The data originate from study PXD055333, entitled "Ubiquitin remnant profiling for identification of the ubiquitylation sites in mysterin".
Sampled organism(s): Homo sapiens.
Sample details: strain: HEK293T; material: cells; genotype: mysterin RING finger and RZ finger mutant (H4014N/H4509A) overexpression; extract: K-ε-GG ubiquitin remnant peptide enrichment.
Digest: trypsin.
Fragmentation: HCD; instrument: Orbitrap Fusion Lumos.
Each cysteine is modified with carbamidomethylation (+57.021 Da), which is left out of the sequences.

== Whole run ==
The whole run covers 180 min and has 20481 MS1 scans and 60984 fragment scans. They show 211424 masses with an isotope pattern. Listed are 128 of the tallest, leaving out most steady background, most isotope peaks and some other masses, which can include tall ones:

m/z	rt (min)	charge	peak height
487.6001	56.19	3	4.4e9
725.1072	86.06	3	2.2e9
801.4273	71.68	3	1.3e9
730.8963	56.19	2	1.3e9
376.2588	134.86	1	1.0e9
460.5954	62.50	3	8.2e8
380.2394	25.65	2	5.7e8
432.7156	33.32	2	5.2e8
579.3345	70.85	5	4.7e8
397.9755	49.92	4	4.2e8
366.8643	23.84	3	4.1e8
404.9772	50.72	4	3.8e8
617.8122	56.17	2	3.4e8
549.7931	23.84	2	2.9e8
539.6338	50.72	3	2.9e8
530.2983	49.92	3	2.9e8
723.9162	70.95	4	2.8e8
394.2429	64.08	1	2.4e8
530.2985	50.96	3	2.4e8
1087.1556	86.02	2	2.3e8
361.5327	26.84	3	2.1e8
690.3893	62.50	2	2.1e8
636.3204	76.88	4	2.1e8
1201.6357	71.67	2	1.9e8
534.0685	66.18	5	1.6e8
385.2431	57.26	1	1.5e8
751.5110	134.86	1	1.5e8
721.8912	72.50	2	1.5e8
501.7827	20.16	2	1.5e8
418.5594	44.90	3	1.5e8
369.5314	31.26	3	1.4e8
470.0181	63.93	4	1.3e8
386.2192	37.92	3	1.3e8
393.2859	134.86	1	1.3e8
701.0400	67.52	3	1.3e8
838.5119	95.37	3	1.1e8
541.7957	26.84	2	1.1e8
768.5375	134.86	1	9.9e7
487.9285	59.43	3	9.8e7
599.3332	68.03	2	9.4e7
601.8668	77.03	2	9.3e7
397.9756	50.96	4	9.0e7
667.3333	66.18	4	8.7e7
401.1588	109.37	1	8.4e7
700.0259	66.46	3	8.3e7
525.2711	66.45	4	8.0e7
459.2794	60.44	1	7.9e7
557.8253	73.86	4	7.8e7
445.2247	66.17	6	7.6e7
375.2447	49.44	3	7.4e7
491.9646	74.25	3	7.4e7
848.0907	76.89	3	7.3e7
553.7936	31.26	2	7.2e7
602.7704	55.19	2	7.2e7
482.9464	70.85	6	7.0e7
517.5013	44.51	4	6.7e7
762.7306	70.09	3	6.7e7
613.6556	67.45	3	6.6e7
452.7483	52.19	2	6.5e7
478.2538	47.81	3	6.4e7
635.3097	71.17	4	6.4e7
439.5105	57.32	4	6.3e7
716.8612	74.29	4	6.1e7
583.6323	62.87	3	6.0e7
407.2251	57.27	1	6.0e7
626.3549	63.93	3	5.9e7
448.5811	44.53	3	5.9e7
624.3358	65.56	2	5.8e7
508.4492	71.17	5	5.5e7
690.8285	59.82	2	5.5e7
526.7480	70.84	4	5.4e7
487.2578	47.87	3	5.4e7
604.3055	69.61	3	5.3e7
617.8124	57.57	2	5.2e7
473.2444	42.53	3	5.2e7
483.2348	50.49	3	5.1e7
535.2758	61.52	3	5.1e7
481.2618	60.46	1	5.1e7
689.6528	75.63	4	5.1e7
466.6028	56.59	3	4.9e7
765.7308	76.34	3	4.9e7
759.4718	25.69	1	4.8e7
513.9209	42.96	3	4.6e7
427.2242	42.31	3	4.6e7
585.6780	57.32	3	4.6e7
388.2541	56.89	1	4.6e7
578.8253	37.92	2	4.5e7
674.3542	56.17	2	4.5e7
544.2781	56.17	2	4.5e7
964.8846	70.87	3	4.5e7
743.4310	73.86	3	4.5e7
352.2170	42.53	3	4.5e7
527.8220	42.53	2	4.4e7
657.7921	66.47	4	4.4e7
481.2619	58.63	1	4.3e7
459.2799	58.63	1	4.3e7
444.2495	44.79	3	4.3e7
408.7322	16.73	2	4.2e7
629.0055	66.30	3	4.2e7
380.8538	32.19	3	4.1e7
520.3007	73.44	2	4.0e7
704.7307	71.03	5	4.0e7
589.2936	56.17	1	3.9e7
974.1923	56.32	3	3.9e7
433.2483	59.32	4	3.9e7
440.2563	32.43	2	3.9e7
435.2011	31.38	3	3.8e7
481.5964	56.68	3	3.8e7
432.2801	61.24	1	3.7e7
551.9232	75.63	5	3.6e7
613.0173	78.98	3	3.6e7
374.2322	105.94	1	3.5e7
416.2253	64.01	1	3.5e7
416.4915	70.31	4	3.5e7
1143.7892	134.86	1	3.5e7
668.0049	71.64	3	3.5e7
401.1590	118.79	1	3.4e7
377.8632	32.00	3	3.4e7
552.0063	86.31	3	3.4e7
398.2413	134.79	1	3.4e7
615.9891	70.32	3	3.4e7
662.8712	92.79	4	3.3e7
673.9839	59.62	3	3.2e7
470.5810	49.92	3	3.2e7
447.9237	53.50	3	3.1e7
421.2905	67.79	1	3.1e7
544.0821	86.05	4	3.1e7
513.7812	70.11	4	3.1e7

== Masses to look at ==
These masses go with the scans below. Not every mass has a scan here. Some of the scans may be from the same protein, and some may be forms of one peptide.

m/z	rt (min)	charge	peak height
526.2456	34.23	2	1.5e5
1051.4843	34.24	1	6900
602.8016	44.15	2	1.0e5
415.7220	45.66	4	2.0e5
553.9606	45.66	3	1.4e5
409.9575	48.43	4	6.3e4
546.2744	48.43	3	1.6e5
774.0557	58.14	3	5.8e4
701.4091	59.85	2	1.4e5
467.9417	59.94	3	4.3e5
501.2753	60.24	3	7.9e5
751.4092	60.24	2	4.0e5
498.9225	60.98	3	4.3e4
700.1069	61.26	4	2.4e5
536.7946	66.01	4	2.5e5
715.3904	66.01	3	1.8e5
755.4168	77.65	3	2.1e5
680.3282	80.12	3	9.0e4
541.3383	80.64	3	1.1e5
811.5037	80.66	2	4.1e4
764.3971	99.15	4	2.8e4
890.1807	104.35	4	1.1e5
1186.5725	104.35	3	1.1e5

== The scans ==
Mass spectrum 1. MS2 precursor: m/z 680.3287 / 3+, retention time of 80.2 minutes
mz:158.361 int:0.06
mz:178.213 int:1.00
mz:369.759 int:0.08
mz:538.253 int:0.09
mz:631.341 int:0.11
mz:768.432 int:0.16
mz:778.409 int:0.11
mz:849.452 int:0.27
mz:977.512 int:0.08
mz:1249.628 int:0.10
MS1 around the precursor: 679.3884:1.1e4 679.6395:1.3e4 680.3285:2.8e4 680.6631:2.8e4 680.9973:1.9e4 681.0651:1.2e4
Best hit: MGQFYYSAK(+114.04)AFDVLER (0.60)
Annotated peaks: 849.452 is y7 | 778.409 is y6 | 631.341 is y5

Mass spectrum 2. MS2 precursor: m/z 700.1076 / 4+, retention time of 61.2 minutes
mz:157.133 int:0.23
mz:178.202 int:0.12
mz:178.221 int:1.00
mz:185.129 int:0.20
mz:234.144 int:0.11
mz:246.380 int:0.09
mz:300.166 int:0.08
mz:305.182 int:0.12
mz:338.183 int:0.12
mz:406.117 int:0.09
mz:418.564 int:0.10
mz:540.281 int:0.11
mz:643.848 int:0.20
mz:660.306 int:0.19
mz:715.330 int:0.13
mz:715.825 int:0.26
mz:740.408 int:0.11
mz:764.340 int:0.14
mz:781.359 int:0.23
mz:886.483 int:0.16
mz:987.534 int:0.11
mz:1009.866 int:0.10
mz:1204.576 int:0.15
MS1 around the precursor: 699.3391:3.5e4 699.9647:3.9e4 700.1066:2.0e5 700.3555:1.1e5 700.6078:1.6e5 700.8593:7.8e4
Best hit: ALLGK(+114.04)GAQVNAVNQN(+0.98)GCTPLHYAASK (0.85)
Annotated peaks: 715.825 is y13-NH3^2 | 157.133 is a2 | 781.359 is y14^2 | 185.129 is b2 | 660.306 is y12^2 | 886.483 is y8 | 1204.576 is y11 | 715.330 is y13-H2O^2 | 305.182 is y3 | 987.534 is y9 | 234.144 is y2 | 300.166 is int. GK(+114.04)

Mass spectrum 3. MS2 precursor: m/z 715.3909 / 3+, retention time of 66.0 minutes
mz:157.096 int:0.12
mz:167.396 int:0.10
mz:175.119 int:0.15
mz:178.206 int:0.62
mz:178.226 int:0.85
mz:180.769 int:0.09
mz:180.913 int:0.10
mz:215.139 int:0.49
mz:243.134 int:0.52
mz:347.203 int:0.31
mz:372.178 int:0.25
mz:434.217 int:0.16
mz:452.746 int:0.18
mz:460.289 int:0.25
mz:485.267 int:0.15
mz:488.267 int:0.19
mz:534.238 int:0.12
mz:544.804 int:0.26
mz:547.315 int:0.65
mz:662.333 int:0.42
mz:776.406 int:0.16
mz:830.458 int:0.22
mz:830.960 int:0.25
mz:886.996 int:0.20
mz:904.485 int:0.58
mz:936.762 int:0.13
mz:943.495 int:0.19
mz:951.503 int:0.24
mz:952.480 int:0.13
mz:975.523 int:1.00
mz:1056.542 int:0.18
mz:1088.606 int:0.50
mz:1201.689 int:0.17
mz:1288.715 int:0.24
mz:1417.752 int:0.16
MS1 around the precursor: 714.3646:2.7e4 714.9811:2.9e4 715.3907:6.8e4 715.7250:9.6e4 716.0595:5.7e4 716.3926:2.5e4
Best hit: LEELK(+114.04)ESILADK(+114.04)SLATR (0.85)
Annotated peaks: 975.523 is y8 | 547.315 is y5 | 904.485 is y7 | 243.134 is b2 | 1088.606 is y9 | 215.139 is a2 | 347.203 is y3 | 544.804 is y9^2 | 372.178 is b3 | 830.960 is y13^2+i | 460.289 is y4 | 951.503 is y15^2 | 1288.715 is y11 | 830.458 is y13^2 | 886.996 is y14^2 | 488.267 is y8^2 | 452.746 is y7^2 | 1056.542 is b8 | 1201.689 is y10 | 1417.752 is y12 | 485.267 is b4 | 175.119 is y1

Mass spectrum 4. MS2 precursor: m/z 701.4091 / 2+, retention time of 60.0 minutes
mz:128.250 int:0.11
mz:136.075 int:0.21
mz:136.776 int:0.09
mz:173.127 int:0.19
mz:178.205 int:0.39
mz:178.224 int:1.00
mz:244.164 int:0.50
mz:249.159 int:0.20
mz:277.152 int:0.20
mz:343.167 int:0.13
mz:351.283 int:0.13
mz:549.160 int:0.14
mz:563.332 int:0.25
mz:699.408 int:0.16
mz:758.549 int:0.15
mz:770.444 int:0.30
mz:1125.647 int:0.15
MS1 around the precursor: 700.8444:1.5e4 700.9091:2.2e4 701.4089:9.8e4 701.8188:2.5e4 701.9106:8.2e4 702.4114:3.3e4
Best hit: YLIK(+114.04)AGALVDPK (0.90)
Annotated peaks: 244.164 is y2 | 770.444 is y8 | 563.332 is y10^2 | 136.075 is Imm-Y | 277.152 is b2 | 249.159 is a2 | 699.408 is y7 | 1125.647 is y10

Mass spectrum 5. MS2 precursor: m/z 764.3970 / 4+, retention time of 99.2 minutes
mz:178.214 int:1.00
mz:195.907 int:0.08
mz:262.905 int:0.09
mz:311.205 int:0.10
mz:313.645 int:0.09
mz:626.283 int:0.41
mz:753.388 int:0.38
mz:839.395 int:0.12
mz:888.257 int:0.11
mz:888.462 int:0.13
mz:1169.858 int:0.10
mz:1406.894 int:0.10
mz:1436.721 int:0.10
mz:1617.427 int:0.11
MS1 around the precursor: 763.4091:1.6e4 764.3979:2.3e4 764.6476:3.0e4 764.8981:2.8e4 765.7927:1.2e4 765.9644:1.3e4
Best hit: IDFLNK(+114.04)AEFLMIPAGLNTLNVPGCHR (0.60)
Annotated peaks: 626.283 is y5 | 753.388 is y14^2 | 839.395 is y7 | 1436.721 is b11 | 313.645 is y5^2

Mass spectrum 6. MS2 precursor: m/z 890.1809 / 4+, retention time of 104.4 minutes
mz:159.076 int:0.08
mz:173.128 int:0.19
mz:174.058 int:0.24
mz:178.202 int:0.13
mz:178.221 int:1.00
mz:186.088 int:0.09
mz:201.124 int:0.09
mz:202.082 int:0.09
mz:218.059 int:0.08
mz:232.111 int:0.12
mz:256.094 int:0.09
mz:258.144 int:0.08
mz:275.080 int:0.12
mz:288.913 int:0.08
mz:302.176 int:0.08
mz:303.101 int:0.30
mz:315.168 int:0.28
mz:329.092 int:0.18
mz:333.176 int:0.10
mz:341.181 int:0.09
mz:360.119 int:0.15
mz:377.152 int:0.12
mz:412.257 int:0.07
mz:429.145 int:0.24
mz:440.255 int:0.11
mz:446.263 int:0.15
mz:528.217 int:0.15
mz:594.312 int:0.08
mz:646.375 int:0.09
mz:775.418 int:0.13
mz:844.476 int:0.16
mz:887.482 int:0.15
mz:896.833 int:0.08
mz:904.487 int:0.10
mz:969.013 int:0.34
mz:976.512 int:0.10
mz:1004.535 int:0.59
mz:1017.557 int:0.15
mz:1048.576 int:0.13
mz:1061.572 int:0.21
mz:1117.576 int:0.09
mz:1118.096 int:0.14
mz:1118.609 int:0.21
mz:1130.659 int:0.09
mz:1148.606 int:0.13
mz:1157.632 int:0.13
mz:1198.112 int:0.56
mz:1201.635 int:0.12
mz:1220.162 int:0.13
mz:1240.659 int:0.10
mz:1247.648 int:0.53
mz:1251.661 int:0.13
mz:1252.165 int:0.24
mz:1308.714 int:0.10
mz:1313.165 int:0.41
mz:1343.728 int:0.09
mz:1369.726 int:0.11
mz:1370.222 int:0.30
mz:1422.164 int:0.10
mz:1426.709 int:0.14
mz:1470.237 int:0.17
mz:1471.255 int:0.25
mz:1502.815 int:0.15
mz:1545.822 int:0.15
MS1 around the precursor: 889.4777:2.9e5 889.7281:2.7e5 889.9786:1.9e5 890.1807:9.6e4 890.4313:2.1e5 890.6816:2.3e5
Best hit: (+42.01)-MEGCVSNLMVCNLAYSGKLEELK(+114.04)ESILADK (0.99)
Annotated peaks: 1004.535 is y17^2 | 1198.112 is y20^2 | 1247.648 is y21^2 | 1313.165 is y22^2 | 969.013 is y16^2 | 303.101 is b2 | 315.168 is y3-H2O | 174.058 is b1 | 173.128 is int. SI-CO | 1470.237 is y25^2 | 887.482 is y15^2 | 360.119 is b3 | 446.263 is y4 | 1017.557 is y8 | 1118.096 is y19^2 | 775.418 is y7 | 275.080 is int. CN | 333.176 is y3 | 202.082 is int. SN | 201.124 is int. SI | 646.375 is y6 | 218.059 is int. GC

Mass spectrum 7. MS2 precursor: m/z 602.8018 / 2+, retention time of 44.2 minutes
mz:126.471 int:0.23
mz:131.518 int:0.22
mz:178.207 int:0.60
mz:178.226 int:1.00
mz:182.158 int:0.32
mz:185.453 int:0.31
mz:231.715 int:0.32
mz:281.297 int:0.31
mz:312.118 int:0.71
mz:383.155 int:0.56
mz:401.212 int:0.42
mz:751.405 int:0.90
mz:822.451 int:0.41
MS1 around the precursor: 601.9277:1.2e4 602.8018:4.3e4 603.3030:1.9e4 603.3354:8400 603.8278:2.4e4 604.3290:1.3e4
Best hit: (-17.03)-QAEAAGFK(+114.04)ASK (0.65) / (-17.03)-QAEAAGFKASK(+114.04) (0.25)
The site of the modification is ambiguous.
Annotated peaks under the best match: 751.405 is y6 | 312.118 is b3 | 383.155 is b4 | 401.212 is int. K(+114.04)AS | 822.451 is y7

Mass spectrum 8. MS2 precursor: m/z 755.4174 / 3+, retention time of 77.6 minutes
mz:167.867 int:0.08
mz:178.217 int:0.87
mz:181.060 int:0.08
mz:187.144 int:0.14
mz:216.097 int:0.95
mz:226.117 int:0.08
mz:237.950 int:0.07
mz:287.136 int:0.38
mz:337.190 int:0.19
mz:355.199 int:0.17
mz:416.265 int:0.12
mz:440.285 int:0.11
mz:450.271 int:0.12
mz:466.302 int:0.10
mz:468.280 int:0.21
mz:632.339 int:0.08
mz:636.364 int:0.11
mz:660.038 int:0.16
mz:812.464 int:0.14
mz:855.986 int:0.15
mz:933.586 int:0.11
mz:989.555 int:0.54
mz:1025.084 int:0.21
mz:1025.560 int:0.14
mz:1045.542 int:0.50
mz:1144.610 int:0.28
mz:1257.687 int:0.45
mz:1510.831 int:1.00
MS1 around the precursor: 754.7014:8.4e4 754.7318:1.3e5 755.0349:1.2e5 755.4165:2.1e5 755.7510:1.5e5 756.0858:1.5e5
Best hit: SQAPGISLPGVLVGNK(+114.04)TDLAGR (0.90)
Annotated peaks: 1510.831 is y14 | 216.097 is b2 | 989.555 is y19^2 | 1045.542 is y9 | 1257.687 is y11 | 287.136 is b3 | 1144.610 is y10 | 1025.084 is y20^2 | 468.280 is int. PGISL | 355.199 is int. PGIS | 660.038 is y19^3 | 855.986 is y16^2 | 812.464 is y15^2 | 416.265 is y4 | 466.302 is int. PGVLV | 226.117 is int. APG | 632.339 is y6

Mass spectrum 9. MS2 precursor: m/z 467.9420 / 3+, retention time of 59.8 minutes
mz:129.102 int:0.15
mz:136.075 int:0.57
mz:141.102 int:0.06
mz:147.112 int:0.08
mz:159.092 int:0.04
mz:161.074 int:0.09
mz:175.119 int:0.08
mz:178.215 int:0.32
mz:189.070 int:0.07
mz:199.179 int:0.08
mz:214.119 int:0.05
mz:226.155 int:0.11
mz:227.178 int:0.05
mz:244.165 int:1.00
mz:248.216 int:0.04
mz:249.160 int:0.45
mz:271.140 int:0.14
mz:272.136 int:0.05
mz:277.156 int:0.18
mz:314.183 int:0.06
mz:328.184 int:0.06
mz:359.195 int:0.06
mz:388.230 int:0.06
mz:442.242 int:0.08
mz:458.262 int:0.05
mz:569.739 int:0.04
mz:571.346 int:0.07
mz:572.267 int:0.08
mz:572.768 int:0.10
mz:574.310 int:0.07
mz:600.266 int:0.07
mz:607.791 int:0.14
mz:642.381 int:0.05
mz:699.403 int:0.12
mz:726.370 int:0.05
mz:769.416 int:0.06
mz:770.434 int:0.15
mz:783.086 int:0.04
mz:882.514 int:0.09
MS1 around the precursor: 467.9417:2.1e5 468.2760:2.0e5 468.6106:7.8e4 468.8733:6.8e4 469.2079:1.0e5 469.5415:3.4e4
Same neutral mass as scan 4, in a different charge state and at about the same time. The peaks in common include scan 4's b2, y2, y7 and y8.
Best hit: YLIK(+114.04)AGALVDPK (0.99)
Annotated peaks: 244.165 is y2 | 136.075 is Imm-Y | 249.160 is a2 | 277.156 is b2 | 770.434 is y8 | 129.102 is y1-H2O | 699.403 is y7 | 226.155 is y2-H2O | 147.112 is y1 | 442.242 is int. K(+114.04)AGA | 571.346 is y5 | 314.183 is int. K(+114.04)A | 328.184 is int. LVD | 359.195 is y3 | 642.381 is y6 | 458.262 is y4

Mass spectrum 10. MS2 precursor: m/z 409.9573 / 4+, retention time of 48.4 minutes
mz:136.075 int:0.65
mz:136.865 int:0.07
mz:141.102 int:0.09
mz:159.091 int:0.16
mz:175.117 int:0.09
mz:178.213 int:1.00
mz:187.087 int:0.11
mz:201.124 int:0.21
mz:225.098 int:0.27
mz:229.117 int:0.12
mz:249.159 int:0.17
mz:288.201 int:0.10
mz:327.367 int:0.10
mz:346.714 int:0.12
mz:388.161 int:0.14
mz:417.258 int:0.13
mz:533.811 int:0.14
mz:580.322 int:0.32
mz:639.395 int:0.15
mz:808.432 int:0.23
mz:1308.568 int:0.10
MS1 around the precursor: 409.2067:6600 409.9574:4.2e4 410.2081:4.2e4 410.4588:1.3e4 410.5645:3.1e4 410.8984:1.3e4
Best hit: SHYQEAIDIYK(+114.04)R (0.99)
Annotated peaks: 136.075 is Imm-Y | 580.322 is y3 | 225.098 is b2 | 808.432 is y5 | 201.124 is int. ID-CO | 388.161 is b3 | 417.258 is y2 | 229.117 is int. ID | 175.117 is y1

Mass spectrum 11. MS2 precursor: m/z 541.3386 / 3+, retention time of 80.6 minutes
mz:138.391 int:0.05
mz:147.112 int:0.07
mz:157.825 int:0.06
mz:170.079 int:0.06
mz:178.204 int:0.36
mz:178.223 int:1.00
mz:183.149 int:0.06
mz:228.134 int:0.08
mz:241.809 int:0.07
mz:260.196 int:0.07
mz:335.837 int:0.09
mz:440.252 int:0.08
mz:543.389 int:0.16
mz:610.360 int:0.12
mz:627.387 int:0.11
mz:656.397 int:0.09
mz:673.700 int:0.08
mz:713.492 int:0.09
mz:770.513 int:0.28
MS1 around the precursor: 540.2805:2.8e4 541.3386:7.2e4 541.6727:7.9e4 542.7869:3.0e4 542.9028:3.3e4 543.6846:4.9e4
Best hit: TPLQVAK(+114.04)GGLGLILK (0.99)
Annotated peaks: 770.513 is y8 | 543.389 is y5 | 610.360 is b6 | 713.492 is y7 | 440.252 is b4 | 228.134 is int. GGL | 147.112 is y1 | 260.196 is y2

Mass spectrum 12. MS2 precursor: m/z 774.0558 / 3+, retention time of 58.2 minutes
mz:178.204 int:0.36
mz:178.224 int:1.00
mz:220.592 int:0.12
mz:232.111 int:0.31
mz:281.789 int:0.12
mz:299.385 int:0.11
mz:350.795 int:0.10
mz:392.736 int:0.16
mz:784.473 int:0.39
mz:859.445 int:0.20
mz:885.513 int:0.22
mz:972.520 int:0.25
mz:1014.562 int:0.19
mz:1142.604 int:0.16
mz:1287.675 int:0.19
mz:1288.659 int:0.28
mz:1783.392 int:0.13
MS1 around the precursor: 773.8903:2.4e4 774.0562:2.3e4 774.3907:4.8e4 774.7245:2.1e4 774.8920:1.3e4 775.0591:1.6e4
Best hit: NK(+114.04)DGTSAYQVQETPVSQVVR (0.60)
Annotated peaks: 784.473 is y7 | 885.513 is y8 | 1014.562 is y9 | 1142.604 is y10 | 392.736 is y7^2

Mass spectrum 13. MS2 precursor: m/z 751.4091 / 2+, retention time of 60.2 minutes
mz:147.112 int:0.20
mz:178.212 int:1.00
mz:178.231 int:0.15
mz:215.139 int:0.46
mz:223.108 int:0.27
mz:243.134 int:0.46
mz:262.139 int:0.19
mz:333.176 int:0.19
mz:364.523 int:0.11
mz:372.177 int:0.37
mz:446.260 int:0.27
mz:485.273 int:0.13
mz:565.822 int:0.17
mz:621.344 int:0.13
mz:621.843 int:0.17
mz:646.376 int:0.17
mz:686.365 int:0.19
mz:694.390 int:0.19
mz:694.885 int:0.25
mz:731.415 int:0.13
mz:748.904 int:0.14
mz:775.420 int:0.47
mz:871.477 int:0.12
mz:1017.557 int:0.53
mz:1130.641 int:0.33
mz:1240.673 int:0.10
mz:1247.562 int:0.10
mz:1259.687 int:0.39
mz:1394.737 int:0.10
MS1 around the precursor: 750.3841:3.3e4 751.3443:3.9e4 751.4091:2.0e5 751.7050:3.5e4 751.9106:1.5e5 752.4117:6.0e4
Relative to scan 3, the neutral mass is about 642.35 Da lighter. The peaks in common include that scan's b2 and b3. Moved by the same mass: that scan's y7 to 262.139 (y2 here), y8 to 333.176 (y3 here), y9 to 446.260 (y4 here), y11 to 646.376 (y6 here), y12 to 775.420 (y7 here).
Best hit: LEELK(+114.04)ESILADK (0.99)
Annotated peaks: 1017.557 is y8 | 775.420 is y7 | 243.134 is b2 | 215.139 is a2 | 1259.687 is y10 | 372.177 is b3 | 1130.641 is y9 | 446.260 is y4 | 147.112 is y1 | 262.139 is y2 | 333.176 is y3 | 646.376 is y6 | 621.843 is y10-H2O^2+i | 565.822 is y9^2 | 621.344 is y10-H2O^2 | 485.273 is int. ELK(+114.04) | 1240.673 is b10

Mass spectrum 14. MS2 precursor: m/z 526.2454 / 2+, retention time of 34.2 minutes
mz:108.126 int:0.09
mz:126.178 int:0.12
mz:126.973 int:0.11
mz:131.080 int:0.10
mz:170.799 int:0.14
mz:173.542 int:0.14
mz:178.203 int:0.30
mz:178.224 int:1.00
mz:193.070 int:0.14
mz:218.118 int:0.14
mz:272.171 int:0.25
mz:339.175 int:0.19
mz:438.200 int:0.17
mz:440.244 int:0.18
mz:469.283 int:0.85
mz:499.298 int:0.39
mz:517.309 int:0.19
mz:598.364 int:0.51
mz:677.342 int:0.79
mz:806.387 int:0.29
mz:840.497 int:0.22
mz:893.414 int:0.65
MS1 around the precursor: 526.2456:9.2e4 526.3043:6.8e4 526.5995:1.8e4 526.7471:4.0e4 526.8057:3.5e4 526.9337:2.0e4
Best hit: GTSECTQLR (0.99)
Annotated peaks: 677.342 is y5 | 893.414 is y7 | 499.298 is y4-H2O | 806.387 is y6 | 517.309 is y4 | 339.175 is y5^2 | 438.200 is y7-H2O^2 | 218.118 is a3 | 131.080 is a2

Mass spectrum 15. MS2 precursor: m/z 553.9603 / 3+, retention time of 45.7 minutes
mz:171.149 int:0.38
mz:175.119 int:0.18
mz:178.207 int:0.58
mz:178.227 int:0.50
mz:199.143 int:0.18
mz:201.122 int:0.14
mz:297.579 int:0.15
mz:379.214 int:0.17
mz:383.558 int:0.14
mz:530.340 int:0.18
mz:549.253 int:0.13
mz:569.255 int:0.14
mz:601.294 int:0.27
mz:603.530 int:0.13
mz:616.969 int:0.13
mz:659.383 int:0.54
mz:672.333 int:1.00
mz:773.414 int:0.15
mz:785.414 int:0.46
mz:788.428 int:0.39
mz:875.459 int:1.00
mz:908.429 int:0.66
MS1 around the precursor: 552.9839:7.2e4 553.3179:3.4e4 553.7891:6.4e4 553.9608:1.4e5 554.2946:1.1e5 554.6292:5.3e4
Best hit: IDRTDAISEEK(+114.04)LR (0.99)
Annotated peaks: 672.333 is b6 | 875.459 is y6 | 659.383 is y4 | 785.414 is b7 | 788.428 is y5 | 601.294 is b5 | 175.119 is y1 | 530.340 is y3 | 201.122 is a2

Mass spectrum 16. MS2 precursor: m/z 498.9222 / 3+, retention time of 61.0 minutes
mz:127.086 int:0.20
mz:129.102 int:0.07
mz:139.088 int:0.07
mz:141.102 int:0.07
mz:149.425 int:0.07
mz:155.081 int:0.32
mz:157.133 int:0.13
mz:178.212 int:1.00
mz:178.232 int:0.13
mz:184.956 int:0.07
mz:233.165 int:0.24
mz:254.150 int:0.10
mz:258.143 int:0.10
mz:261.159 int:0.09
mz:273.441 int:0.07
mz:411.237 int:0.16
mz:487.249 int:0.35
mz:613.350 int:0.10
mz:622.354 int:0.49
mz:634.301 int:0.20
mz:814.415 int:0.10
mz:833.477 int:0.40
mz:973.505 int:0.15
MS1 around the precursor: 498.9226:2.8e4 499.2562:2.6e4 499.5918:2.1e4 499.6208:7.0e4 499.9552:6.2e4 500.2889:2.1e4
Best hit: FLFNPK(+114.04)GECIR (0.90)
Annotated peaks: 487.249 is y7^2 | 233.165 is a2 | 634.301 is y5 | 973.505 is y7 | 261.159 is b2

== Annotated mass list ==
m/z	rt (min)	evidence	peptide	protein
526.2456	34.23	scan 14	GTSECTQLR	TEPSIN
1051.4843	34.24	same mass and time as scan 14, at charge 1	GTSECTQLR	TEPSIN
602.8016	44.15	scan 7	(-17.03)-QAEAAGFK(+114.04)ASK (site uncertain)	IFT56
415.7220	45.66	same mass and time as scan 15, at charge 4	IDRTDAISEEK(+114.04)LR	SAR1A
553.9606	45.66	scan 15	IDRTDAISEEK(+114.04)LR	SAR1A
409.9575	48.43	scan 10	SHYQEAIDIYK(+114.04)R	IFT56
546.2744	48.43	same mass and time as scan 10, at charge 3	SHYQEAIDIYK(+114.04)R	IFT56
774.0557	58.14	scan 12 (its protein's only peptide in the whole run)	NK(+114.04)DGTSAYQVQETPVSQVVR (uncertain)	N4BP2, if the peptide is right (rests on one peptide)
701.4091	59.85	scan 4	YLIK(+114.04)AGALVDPK	EHMT1
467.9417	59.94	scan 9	YLIK(+114.04)AGALVDPK	EHMT1
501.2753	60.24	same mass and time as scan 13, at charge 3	LEELK(+114.04)ESILADK	PSMD10
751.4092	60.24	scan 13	LEELK(+114.04)ESILADK	PSMD10
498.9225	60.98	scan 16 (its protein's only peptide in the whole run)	FLFNPK(+114.04)GECIR	WDR45B (rests on one peptide)
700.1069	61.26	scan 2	ALLGK(+114.04)GAQVNAVNQN(+0.98)GCTPLHYAASK	PSMD10
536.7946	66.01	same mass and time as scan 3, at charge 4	LEELK(+114.04)ESILADK(+114.04)SLATR	PSMD10
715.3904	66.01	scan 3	LEELK(+114.04)ESILADK(+114.04)SLATR	PSMD10
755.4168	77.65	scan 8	SQAPGISLPGVLVGNK(+114.04)TDLAGR	IFT27
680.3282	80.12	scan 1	MGQFYYSAK(+114.04)AFDVLER (uncertain)	IFT56, if the peptide is right
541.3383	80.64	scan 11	TPLQVAK(+114.04)GGLGLILK	PSMD10
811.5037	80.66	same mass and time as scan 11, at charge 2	TPLQVAK(+114.04)GGLGLILK	PSMD10
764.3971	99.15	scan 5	IDFLNK(+114.04)AEFLMIPAGLNTLNVPGCHR (uncertain)	HIVEP1, if the peptide is right
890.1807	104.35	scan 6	(+42.01)-MEGCVSNLMVCNLAYSGKLEELK(+114.04)ESILADK	PSMD10
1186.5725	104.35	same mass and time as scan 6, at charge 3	(+42.01)-MEGCVSNLMVCNLAYSGKLEELK(+114.04)ESILADK	PSMD10

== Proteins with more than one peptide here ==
- Scans 2, 3, 6, 11 and 13: 5 peptides of 26S proteasome non-ATPase regulatory subunit 10 (PSMD10, O75832). These scans cover residues 1-35, 91-116 and 207-221 of its 226 residues.
- Scans 7 and 10: 2 peptides of Intraflagellar transport protein 56 (IFT56, A0AVF1). These scans cover residues 109-119 and 165-176 of its 554 residues. Scan 1 may belong here too.